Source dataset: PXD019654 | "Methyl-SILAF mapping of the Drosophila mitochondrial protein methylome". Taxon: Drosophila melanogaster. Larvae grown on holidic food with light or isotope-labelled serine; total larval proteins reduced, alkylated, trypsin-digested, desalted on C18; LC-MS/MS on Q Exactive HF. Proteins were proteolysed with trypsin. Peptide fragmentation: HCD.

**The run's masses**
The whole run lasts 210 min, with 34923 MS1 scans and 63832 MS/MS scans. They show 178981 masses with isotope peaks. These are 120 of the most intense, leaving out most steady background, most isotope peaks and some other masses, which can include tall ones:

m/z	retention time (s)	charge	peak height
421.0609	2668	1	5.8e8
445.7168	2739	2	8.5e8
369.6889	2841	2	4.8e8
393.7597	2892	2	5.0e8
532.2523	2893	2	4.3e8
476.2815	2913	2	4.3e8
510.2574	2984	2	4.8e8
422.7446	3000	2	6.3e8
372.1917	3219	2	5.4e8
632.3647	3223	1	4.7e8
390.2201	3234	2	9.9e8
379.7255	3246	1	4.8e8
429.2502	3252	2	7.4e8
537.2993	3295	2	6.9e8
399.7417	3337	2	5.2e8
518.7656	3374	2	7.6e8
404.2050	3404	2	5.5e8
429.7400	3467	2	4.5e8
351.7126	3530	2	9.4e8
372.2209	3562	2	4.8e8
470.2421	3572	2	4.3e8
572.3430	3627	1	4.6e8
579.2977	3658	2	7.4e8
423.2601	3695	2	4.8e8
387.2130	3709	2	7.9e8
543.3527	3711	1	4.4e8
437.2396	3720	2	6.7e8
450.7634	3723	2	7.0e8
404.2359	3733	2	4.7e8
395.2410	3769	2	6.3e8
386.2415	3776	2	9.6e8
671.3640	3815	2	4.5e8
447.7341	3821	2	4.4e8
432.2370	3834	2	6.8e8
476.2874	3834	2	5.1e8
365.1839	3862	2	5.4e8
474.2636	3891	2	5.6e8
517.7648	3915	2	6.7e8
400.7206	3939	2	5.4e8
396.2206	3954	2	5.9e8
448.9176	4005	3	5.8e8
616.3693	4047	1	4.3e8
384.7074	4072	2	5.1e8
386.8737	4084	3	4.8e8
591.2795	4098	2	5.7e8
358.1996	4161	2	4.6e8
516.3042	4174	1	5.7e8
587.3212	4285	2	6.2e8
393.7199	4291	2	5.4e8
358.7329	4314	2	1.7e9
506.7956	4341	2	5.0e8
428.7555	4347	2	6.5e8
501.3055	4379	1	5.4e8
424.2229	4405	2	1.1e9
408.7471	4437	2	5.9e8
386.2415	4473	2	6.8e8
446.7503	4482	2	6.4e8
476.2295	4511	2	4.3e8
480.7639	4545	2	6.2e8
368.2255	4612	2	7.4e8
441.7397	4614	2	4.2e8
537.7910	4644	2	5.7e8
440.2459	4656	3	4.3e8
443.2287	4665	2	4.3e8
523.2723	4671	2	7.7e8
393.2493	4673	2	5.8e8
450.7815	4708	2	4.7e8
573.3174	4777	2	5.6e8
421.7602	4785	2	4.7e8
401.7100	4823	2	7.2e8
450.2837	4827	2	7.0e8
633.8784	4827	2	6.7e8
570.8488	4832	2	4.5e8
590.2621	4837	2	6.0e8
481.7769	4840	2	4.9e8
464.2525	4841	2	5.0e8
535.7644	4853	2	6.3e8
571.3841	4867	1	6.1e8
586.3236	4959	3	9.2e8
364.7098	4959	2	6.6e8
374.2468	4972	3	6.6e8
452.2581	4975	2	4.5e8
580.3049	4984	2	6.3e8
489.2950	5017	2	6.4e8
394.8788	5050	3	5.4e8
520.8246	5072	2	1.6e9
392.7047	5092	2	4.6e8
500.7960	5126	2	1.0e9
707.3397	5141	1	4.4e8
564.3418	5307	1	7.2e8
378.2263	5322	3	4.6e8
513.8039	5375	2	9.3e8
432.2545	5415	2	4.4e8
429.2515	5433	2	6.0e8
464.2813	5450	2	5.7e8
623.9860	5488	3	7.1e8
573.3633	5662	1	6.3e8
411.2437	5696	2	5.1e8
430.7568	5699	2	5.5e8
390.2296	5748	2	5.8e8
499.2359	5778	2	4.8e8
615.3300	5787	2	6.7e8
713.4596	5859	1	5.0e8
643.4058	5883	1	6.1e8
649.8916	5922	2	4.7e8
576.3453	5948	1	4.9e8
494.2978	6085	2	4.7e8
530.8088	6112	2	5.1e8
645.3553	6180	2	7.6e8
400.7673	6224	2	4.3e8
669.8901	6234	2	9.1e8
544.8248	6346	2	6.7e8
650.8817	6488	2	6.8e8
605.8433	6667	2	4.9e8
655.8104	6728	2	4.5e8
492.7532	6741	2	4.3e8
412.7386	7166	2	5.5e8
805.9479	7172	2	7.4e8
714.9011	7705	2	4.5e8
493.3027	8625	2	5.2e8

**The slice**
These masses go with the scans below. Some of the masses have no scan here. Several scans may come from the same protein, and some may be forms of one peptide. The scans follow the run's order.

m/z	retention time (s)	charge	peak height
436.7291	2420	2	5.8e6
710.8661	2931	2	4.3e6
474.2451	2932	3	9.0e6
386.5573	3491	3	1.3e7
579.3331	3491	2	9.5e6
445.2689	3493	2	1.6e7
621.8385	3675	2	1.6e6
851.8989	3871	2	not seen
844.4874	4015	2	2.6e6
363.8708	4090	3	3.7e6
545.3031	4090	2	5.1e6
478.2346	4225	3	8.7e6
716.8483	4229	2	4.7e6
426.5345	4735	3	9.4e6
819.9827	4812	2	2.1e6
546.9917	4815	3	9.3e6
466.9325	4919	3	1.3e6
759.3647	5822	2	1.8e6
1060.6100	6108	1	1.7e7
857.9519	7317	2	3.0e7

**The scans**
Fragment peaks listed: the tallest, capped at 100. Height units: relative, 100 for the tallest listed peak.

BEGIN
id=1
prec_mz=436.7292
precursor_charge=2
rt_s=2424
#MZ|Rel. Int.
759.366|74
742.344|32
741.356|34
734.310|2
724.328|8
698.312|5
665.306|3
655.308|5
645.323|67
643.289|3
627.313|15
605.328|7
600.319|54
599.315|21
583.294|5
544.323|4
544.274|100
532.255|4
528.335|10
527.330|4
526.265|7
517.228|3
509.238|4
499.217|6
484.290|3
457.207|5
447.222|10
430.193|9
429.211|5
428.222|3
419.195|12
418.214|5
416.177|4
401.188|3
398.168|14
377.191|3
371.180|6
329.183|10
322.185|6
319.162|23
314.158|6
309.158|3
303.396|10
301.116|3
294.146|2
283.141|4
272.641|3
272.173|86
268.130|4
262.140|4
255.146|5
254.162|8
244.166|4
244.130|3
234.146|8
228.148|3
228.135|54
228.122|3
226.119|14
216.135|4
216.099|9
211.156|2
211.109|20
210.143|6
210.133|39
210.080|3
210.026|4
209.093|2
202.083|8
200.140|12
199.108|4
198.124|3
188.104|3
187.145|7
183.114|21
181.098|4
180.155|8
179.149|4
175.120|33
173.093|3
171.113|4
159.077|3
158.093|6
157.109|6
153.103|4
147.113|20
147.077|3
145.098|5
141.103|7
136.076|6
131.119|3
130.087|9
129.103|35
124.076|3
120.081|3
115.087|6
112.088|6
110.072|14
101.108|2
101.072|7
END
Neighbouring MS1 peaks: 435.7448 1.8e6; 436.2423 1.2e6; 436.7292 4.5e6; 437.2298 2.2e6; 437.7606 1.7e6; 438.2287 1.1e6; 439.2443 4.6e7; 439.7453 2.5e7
Identified fragments:
ion	m/z
y5	544.27
y7	759.37
y6	645.32
b2	228.14
y1-H2O	129.10
y7-H2O	741.36
y7-NH3	742.34
y3	319.16
y1	147.11
b2-NH3	211.11
y6-H2O	627.31
internal PQGD	398.17
internal PQ	226.12
a2	200.14
b3	329.18
y4	447.22
internal NT	216.10
y4-NH3	430.19
y1-NH3	130.09
y5-H2O	526.27
Q immonium	101.07
y7-H2O^2	371.18
y6-H2O^2	314.16
y4-H2O	429.21
y2	262.14
internal TP-CO	171.11
internal PQG	283.14
internal TP-H2O	181.10
internal TP	199.11
y5^2	272.64
internal PQ-CO	198.12
internal QGD	301.12
internal NT-CO	188.10
y2-H2O	244.13
K immonium	101.11
What it could be:
1. INTPQGDK (confident)
From: Mitochondrial transcription factor A, isoform B (TFAM, Q86BR8)

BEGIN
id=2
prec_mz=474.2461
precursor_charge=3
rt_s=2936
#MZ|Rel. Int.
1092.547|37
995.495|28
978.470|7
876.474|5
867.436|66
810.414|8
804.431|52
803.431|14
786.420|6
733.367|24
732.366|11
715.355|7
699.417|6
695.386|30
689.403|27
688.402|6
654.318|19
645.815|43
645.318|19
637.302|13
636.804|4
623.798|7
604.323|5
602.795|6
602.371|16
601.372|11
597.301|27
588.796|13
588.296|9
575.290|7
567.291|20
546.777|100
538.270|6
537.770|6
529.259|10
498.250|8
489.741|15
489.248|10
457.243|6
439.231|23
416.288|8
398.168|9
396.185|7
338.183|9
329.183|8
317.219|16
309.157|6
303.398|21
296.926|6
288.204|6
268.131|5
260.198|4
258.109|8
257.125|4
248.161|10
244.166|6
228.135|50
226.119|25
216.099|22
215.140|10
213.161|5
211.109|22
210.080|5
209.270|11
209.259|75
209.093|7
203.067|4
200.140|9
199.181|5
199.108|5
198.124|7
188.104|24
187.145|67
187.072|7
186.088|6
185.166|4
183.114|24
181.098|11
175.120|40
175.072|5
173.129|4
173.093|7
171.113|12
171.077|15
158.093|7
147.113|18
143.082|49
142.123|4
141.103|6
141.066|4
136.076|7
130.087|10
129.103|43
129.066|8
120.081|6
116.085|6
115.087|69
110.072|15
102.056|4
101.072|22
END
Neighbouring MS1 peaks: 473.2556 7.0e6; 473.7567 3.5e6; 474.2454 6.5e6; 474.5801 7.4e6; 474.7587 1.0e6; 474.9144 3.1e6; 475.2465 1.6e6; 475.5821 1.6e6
Compared with scan 1, the neutral mass is about 548.27 Da heavier. Shared peaks include that scan's b2 and b3. Shifted by that mass: that scan's y1 to 695.39 (y5 here), y2 to 810.41 (y6 here), y3 to 867.44 (y7 here), y4 to 995.50 (y8 here), y5 to 1092.55 (y9 here).
Identified fragments:
ion	m/z
y9^2	546.78
y7	867.44
b2	228.14
y11-NH3^2	645.82
y1	175.12
y9	1092.55
y5	695.39
y8	995.50
y10^2	597.30
y3	439.23
Q immonium	101.07
b2-NH3	211.11
y4	567.29
y11^2	654.32
y11-H2O^2	645.32
y8-NH3^2	489.74
y10-H2O^2+i	588.80
y8-H2O^2	489.25
y2	338.18
y10-H2O^2	588.30
a2	200.14
internal PQGD	398.17
b3	329.18
y8^2	498.25
y6	810.41
Y immonium	136.08
y1-NH3	158.09
y8-NH3	978.47
y9-H2O^2+i	538.27
y9-H2O^2	537.77
What it could be:
1. INTPQGDKQTYR (confident)
From: Mitochondrial transcription factor A, isoform B (TFAM, Q86BR8)

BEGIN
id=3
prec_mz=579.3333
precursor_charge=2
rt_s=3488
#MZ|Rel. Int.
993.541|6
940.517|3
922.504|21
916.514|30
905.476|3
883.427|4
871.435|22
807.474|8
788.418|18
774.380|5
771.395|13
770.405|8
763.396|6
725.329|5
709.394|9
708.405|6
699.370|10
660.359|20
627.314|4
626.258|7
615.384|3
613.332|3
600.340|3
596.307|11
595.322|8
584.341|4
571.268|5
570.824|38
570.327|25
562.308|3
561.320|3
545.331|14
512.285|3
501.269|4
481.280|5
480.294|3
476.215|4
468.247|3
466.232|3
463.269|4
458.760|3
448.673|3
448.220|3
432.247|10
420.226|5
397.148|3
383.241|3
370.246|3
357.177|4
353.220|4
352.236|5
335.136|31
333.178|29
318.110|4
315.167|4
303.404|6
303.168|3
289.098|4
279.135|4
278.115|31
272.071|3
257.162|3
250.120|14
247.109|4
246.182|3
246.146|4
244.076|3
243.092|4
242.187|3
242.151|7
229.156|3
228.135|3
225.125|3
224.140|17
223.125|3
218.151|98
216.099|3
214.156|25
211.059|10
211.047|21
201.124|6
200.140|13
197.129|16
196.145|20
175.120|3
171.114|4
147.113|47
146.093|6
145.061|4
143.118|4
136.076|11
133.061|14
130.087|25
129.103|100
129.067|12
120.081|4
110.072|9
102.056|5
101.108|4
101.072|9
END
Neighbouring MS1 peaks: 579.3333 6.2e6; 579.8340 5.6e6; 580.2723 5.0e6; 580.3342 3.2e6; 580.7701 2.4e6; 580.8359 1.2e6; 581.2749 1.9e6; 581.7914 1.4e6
Identified fragments:
ion	m/z
y1-H2O	129.10
y2	218.15
y1	147.11
prec-NH3^2	570.82
y8	916.51
y3	333.18
y1-NH3	130.09
a2	214.16
prec-H2O^2	570.33
b8-H2O	922.50
y6	660.36
y7	788.42
b2-H2O	224.14
y5	545.33
y7-NH3	771.40
y2-H2O	200.14
b5-NH3	596.31
y4	432.25
a1	101.07
b6-NH3	709.39
b7-H2O	807.47
b5-H2O	595.32
y7-H2O	770.41
b2	242.15
y2-NH3	201.12
b9-H2O	993.54
b6-H2O	708.41
b4-NH3	481.28
b3-H2O	352.24
b3-NH3	353.22
K immonium	101.11
y3-H2O	315.17
internal QDL	357.18
internal LK	242.19
b5	613.33
b3	370.25
b4-H2O	480.29
y8^2	458.76
internal KQ	257.16
b8	940.52
b2-NH3	225.13
What it could be:
1. QLKQDLVDAK (confident)
From: Mitochondrial transcription factor A, isoform B (TFAM, Q86BR8)

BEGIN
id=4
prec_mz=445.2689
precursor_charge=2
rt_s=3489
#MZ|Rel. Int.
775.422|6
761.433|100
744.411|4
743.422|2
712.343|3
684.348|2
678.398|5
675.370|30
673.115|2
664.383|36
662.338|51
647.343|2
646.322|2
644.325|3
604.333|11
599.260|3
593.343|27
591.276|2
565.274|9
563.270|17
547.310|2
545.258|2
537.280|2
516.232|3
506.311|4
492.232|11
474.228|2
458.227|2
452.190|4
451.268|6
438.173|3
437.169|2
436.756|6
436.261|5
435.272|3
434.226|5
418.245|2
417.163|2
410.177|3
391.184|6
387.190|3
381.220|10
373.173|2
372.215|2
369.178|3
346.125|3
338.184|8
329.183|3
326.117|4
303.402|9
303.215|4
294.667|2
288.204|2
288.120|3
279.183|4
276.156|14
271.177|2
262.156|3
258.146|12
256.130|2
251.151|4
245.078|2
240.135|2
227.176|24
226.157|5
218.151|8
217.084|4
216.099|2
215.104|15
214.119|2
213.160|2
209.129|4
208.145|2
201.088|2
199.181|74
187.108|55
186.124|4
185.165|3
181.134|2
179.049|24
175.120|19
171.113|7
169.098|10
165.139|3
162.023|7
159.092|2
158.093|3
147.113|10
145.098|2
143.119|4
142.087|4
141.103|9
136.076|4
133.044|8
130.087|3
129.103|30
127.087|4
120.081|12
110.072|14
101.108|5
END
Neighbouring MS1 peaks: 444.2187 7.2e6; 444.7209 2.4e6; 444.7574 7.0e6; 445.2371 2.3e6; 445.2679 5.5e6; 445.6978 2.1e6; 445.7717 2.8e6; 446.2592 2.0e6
Identified fragments:
ion	m/z
y7	761.43
y6	664.38
y5	593.34
y1	175.12
F immonium	120.08
y7^2	381.22
prec-NH3^2	436.76
b2	226.16
a1	101.11
prec-H2O^2	436.26
y4	506.31
b3-H2O	279.18
b2-NH3	209.13
y7-NH3	744.41
y1-NH3	158.09
y3	435.27
internal PAS	256.13
y2-NH3	271.18
y3-NH3	418.25
y7-H2O^2	372.22
b2-H2O	208.15
y7-H2O	743.42
y2	288.20
What it could be:
1. KPASAFLR (confident)
From: Mitochondrial transcription factor A, isoform B (TFAM, Q86BR8)
Likely also present: LIVATDEK, charge 2, m/z 444.76; its peaks: y1 147.11, b2 227.18, y2 276.16, y3 391.18, y4 492.23, y5 563.27, y6 662.34, y7 775.42

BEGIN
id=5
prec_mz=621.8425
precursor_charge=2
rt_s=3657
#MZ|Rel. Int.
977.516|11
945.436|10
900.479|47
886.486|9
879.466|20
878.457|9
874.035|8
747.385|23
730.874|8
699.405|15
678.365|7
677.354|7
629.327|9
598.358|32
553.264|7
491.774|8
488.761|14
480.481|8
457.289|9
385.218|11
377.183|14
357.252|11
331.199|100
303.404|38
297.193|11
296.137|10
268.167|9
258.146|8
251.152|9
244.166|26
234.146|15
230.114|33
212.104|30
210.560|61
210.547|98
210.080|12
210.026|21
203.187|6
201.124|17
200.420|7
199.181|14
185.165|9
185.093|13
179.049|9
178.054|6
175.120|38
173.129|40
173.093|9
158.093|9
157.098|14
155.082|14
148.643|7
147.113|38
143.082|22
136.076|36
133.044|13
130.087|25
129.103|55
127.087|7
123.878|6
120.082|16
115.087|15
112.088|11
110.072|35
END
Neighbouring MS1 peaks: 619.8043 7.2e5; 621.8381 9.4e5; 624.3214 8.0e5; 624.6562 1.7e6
Identified fragments:
ion	m/z
y3	331.20
y1-H2O	129.10
y9	900.48
y1	147.11
b3	230.11
y6	598.36
b3-H2O	212.10
y1-NH3	130.09
b2	143.08
y2	234.15
a2	115.09
y7	699.41
internal PAV	268.17
What it could be:
1. AASISNTPAVPSK (confident)
From: Mitochondrial transcription factor A, isoform B (TFAM, Q86BR8)

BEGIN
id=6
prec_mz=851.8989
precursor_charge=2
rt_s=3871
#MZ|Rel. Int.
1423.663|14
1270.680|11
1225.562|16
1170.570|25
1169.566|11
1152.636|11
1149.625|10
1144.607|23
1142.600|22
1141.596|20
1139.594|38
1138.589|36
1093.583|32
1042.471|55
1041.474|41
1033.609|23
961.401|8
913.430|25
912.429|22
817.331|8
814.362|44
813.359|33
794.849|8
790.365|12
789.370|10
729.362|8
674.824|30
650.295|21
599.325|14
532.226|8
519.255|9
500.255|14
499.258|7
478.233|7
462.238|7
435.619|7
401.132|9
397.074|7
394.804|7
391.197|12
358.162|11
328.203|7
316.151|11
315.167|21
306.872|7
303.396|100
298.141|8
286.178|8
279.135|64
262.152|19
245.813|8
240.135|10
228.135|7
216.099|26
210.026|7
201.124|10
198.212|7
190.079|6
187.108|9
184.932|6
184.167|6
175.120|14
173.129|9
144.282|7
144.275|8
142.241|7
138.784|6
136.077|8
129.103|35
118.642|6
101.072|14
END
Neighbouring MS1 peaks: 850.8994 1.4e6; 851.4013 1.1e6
Identified fragments:
ion	m/z
y8+i	1042.47
y6+i	814.36
y8	1041.47
y6	813.36
y9+i	1170.57
y7+i	913.43
y7	912.43
y5	650.30
y2	262.15
y1	175.12
Q immonium	101.07
y3	391.20
y9	1169.57
b3	316.15
b2	201.12
b7	789.37
y4	519.26
a2	173.13
Y immonium	136.08
b5	532.23
b3-H2O	298.14
What it could be:
1. LSDSEKEVYMQESR isolated at M+2 (confident)
From: Mitochondrial transcription factor A, isoform B (TFAM, Q86BR8)

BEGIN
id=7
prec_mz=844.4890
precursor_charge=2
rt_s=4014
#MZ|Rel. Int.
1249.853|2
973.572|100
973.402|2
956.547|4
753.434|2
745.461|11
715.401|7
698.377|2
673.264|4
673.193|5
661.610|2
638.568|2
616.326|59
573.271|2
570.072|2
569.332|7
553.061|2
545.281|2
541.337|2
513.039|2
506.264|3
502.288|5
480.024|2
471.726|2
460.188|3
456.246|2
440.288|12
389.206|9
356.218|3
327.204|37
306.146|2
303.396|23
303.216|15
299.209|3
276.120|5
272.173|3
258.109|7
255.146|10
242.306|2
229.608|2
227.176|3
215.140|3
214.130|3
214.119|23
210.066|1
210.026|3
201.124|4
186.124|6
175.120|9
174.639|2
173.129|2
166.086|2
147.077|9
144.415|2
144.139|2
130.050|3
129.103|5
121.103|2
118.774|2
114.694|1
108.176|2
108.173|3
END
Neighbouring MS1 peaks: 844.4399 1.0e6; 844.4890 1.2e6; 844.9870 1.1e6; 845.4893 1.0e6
Identified fragments: nothing assigned
What it could be: no confident match

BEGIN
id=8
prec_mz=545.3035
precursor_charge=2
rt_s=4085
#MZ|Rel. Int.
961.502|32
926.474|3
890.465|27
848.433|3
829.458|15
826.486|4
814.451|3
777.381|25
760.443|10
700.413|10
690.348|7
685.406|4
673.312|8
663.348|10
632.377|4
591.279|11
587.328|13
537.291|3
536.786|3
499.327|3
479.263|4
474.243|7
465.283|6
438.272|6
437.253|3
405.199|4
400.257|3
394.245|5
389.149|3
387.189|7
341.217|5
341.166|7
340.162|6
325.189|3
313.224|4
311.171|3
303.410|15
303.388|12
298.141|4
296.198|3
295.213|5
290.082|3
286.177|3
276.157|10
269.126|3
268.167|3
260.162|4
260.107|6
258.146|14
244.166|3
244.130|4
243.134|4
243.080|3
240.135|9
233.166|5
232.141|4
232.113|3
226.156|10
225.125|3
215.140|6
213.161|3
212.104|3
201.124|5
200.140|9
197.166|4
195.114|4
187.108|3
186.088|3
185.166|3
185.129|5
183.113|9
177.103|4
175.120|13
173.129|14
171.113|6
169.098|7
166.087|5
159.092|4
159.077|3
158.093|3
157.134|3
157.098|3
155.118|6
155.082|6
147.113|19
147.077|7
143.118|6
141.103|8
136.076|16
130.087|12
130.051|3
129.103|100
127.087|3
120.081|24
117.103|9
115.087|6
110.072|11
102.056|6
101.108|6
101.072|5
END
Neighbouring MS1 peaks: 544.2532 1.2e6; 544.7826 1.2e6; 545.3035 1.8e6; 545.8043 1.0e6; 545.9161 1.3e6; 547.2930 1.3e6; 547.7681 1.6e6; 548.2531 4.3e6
Identified fragments:
ion	m/z
y1-H2O	129.10
y8	961.50
y7	890.47
y6	777.38
y1	147.11
y2-H2O	258.15
y1-NH3	130.09
y4	591.28
y2	276.16
b2-NH3	183.11
b2	200.14
y3-H2O	387.19
y5	690.35
E immonium	102.06
a1	101.11
b3-H2O	295.21
W immonium	159.09
b3	313.22
b6	685.41
y3	405.20
b3-NH3	296.20
b5	499.33
b4	400.26
b7	814.45
prec-NH3^2+i	537.29
b8-NH3	926.47
prec-NH3^2	536.79
What it could be:
1. KAISVWEEK (confident)
From: Mitochondrial transcription factor A, isoform B (TFAM, Q86BR8)

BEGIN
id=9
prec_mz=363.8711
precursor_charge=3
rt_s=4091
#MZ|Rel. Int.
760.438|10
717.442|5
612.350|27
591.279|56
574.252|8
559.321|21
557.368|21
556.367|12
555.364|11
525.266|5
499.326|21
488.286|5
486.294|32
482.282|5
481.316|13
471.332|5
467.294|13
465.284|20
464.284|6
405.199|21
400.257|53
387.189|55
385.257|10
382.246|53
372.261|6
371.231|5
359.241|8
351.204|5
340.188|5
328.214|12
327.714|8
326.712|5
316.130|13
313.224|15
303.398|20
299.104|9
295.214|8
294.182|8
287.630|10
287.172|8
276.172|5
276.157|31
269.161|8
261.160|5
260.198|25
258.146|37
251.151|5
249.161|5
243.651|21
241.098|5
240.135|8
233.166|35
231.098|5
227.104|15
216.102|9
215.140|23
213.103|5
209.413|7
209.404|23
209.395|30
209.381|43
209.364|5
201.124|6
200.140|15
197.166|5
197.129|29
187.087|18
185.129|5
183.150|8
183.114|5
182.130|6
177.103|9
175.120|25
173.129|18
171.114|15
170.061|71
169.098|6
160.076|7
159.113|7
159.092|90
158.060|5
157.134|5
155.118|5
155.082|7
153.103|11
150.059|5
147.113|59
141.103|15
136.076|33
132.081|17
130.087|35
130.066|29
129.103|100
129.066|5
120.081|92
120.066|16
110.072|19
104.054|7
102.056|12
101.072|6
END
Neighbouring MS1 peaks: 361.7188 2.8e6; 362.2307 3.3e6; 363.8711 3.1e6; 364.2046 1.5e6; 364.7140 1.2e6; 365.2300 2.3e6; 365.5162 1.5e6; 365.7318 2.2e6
Same neutral mass as scan 8, at another charge and at about the same time. Recurring here: that scan's b2, b3, b4, b5, y1, y2, y3 and y4.
Identified fragments:
ion	m/z
y1-H2O	129.10
W immonium	159.09
y1	147.11
y4	591.28
y3-H2O	387.19
b4-H2O	382.25
b4	400.26
y2-H2O	258.15
y1-NH3	130.09
y2	276.16
y3	405.20
b5	499.33
b2	200.14
b3	313.22
b5-H2O	481.32
E immonium	102.06
y4-NH3^2	287.63
b3-H2O	295.21
y4-NH3	574.25
a4	372.26
b2-H2O	182.13
internal AISV	371.23
a5	471.33
b2-NH3	183.11
What it could be:
1. KAISVWEEK (confident)
From: Mitochondrial transcription factor A, isoform B (TFAM, Q86BR8)

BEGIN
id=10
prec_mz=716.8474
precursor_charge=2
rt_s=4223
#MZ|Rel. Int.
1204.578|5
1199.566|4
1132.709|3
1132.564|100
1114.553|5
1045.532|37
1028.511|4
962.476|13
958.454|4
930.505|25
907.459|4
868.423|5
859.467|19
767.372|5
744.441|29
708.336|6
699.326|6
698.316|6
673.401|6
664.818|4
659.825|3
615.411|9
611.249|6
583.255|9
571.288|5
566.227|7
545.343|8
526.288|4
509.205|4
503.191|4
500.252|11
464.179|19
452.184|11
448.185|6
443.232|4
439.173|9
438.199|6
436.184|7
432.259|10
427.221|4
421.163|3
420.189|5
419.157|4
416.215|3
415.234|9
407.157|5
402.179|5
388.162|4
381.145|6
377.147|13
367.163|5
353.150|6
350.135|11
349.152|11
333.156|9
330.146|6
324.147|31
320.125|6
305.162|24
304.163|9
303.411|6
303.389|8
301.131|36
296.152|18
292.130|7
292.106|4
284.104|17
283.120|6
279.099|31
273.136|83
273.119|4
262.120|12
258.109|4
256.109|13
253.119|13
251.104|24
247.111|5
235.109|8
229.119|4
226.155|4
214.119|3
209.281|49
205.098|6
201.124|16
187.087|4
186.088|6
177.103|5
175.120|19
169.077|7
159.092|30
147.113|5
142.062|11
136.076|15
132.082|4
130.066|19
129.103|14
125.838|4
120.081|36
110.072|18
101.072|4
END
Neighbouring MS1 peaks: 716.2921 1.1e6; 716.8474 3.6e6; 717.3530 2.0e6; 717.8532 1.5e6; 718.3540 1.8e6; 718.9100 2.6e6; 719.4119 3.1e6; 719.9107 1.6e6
Identified fragments:
ion	m/z
y10	1132.56
a2	273.14
y9	1045.53
b2	301.13
W immonium	159.09
y6	744.44
y8	930.51
y7	859.47
y1	175.12
b2-NH3	284.10
y3	432.26
y2	304.16
y3-NH3	415.23
y4	545.34
y5	673.40
prec-NH3^2	708.34
b2-H2O	283.12
y10-H2O	1114.55
b3	388.16
Q immonium	101.07
b4	503.19
y9-NH3	1028.51
internal ADA	258.11
y11^2	659.83
What it could be:
1. NWSDADAQLKER (confident)
From: Mitochondrial transcription factor A, isoform B (TFAM, Q86BR8)

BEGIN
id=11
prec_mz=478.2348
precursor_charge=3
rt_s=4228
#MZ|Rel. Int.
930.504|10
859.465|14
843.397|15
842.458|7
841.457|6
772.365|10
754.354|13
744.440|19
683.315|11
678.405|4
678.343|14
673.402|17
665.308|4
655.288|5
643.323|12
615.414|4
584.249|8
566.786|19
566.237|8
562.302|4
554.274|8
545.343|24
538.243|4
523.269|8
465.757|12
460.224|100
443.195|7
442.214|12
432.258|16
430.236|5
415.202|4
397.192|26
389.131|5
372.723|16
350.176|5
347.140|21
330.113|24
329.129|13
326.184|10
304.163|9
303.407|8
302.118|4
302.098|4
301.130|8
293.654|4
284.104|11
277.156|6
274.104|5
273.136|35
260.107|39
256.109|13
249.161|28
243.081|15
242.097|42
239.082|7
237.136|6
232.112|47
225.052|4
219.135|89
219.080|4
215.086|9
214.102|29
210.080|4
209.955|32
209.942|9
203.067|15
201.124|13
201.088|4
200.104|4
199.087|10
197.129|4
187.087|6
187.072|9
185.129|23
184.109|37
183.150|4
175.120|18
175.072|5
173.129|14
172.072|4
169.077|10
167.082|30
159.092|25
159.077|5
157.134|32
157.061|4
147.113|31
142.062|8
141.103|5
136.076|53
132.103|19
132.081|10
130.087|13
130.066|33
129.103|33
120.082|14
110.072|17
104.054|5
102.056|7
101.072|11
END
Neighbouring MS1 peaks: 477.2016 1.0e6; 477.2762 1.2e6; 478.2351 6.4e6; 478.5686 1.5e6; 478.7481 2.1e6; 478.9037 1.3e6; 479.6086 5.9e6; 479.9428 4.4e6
Same neutral mass as scan 10, in a different charge state and at about the same time. The peaks in common include that scan's y1, y2, y3, y4, y5, y6, y7 and y8.
Identified fragments:
ion	m/z
a2	273.14
W immonium	159.09
y4	545.34
y10^2	566.79
y6	744.44
y1	175.12
y5	673.40
y3	432.26
y6^2	372.72
y7	859.47
y8^2	465.76
Q immonium	101.07
b2-NH3	284.10
y8	930.50
y2	304.16
y9^2	523.27
b2	301.13
E immonium	102.06
y7-H2O	841.46
y7^2	430.24
What it could be:
1. NWSDADAQLKER (confident)
From: Mitochondrial transcription factor A, isoform B (TFAM, Q86BR8)

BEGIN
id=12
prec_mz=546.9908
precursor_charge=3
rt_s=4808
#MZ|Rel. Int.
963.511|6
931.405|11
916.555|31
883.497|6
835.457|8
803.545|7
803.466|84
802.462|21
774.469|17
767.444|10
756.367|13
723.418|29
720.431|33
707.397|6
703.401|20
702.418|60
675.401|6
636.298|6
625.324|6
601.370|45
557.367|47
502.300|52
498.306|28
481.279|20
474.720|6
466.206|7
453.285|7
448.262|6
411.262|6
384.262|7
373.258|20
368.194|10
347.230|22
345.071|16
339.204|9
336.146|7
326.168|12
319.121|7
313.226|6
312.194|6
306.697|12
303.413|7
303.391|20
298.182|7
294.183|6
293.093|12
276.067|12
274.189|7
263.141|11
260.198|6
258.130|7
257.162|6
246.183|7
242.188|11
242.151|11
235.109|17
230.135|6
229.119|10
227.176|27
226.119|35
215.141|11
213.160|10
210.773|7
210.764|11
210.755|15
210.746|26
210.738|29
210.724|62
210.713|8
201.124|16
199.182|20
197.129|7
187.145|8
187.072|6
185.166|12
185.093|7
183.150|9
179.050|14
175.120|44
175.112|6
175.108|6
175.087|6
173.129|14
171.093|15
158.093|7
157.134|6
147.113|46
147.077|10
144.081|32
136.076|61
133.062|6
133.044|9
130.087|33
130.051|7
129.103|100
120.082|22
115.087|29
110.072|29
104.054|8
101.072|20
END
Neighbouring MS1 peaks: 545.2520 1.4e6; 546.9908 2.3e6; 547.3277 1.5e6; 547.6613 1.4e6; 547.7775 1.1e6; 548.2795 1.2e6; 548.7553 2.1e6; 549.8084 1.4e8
Identified fragments:
ion	m/z
y7	803.47
y6	702.42
y4	502.30
y5	601.37
y1	175.12
y8	916.56
b7	723.42
b5	498.31
b5-NH3	481.28
y3	373.26
Q immonium	101.07
b2	242.19
internal PQI	339.20
y1-NH3	158.09
y2	274.19
b6^2	298.18
b4	384.26
b3	313.23
y2-NH3	257.16
What it could be:
1. LKAANPQITTVEVVR (confident)
From: Mitochondrial transcription factor A, isoform B (TFAM, Q86BR8)

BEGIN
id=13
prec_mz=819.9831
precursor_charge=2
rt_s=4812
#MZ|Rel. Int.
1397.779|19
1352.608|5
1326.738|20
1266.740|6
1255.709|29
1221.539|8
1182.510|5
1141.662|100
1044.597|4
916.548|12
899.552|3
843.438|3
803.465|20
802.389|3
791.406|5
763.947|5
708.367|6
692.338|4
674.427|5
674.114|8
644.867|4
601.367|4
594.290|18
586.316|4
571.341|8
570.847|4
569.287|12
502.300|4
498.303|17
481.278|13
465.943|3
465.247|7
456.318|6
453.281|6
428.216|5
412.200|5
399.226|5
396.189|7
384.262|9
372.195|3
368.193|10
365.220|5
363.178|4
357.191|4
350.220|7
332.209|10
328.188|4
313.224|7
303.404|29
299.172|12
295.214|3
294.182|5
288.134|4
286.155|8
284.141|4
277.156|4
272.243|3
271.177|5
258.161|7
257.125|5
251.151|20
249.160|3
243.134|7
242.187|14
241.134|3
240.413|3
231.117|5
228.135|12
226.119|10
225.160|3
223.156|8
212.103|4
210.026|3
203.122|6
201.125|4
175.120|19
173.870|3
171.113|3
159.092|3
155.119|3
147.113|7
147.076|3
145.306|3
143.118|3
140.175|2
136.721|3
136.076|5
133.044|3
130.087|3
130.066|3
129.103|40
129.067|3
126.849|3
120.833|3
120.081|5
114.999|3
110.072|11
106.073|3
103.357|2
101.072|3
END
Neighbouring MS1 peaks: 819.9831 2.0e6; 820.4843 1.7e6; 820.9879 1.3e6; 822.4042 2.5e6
Same neutral mass as scan 12, in a different charge state and at about the same time. Recurring here: that scan's b3, b4, b5, y1, y4, y5, y7 and y8.
Identified fragments:
ion	m/z
y10	1141.66
y11	1255.71
y7	803.47
y12	1326.74
y13	1397.78
y1	175.12
b5	498.30
b2	242.19
b5-NH3	481.28
y8	916.55
b4	384.26
y10^2	571.34
b3	313.22
internal AAN	257.13
internal KAA	271.18
y4	502.30
y9	1044.60
internal VEV	328.19
y5	601.37
b2-NH3	225.16
Q immonium	101.07
b3-H2O	295.21
What it could be:
1. LKAANPQITTVEVVR (confident)
From: Mitochondrial transcription factor A, isoform B (TFAM, Q86BR8)

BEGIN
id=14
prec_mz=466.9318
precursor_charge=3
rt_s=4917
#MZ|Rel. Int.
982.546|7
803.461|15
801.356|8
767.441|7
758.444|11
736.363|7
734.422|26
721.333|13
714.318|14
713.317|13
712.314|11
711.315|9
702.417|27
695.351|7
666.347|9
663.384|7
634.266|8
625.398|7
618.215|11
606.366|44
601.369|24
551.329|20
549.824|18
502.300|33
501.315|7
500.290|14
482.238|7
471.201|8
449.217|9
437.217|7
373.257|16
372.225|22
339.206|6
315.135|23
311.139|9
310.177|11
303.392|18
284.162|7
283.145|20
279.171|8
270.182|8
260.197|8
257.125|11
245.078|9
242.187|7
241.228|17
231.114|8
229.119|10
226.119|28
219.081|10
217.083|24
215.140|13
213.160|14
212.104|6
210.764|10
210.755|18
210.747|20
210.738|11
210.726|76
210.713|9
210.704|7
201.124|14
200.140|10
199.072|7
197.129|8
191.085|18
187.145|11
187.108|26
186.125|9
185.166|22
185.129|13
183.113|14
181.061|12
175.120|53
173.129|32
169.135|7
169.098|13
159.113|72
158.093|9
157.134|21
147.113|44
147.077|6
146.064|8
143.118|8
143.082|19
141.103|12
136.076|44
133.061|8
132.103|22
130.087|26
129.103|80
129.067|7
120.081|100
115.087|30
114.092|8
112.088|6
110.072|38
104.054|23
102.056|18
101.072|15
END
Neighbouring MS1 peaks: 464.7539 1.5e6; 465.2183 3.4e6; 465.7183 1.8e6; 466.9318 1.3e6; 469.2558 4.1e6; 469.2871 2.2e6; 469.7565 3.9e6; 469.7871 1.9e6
Identified fragments:
ion	m/z
y1	175.12
y4	502.30
a2	115.09
y6	702.42
y5	601.37
b2	143.08
E immonium	102.06
y3	373.26
y7	803.46
Q immonium	101.07
b3	257.13
y1-NH3	158.09
b5	482.24
R-NH3 immonium	112.09
What it could be:
1. AANPQITTVEVVR isolated at M+1 (fairly confident)
From: Mitochondrial transcription factor A, isoform B (TFAM, Q86BR8)

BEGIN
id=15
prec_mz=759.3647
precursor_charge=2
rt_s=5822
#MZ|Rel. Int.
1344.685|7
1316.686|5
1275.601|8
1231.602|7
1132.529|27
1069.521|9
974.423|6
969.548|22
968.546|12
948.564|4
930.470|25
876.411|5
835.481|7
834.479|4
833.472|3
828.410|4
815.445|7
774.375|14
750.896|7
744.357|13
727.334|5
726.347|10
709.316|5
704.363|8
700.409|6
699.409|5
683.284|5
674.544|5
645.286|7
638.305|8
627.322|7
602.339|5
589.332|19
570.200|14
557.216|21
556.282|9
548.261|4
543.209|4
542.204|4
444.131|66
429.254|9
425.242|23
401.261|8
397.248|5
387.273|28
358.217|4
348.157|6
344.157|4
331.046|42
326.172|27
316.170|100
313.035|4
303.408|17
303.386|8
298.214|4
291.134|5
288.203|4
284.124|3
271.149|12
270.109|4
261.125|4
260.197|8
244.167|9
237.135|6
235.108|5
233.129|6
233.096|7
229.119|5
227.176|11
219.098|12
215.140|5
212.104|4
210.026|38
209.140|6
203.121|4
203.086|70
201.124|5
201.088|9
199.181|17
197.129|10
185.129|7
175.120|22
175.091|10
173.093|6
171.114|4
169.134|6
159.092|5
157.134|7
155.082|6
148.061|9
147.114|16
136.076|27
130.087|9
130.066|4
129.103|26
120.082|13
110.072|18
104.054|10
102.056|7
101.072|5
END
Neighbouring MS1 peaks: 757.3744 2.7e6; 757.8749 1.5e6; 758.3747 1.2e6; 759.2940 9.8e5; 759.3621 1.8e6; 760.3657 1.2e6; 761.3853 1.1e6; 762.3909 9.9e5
Identified fragments: nothing assigned
What it could be: no confident match

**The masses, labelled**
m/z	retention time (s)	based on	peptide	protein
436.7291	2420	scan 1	INTPQGDK	TFAM
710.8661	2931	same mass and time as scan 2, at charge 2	INTPQGDKQTYR	TFAM
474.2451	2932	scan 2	INTPQGDKQTYR	TFAM
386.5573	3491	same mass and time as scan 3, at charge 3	QLKQDLVDAK	TFAM
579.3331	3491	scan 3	QLKQDLVDAK	TFAM
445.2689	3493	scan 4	KPASAFLR	TFAM
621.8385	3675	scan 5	AASISNTPAVPSK	TFAM
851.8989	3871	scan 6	LSDSEKEVYMQESR isolated at M+2	TFAM
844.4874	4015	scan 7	unlabelled	-
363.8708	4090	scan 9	KAISVWEEK	TFAM
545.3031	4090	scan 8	KAISVWEEK	TFAM
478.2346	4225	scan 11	NWSDADAQLKER	TFAM
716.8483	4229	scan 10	NWSDADAQLKER	TFAM
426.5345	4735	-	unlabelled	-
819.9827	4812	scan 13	LKAANPQITTVEVVR	TFAM
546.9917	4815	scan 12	LKAANPQITTVEVVR	TFAM
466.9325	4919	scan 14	AANPQITTVEVVR isolated at M+1	TFAM
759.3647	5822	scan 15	unlabelled	-
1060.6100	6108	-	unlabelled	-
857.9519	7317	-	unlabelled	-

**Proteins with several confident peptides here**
- Scans 1, 2, 3, 4, 5, 6, 8, 9, 10, 11, 12, 13 and 14: 10 peptides of Mitochondrial transcription factor A, isoform B (TFAM, Q86BR8). These scans cover residues 54-66, 96-110, 115-126, 159-168, 185-192, 199-210, 223-236 and 244-252 of its 284 residues.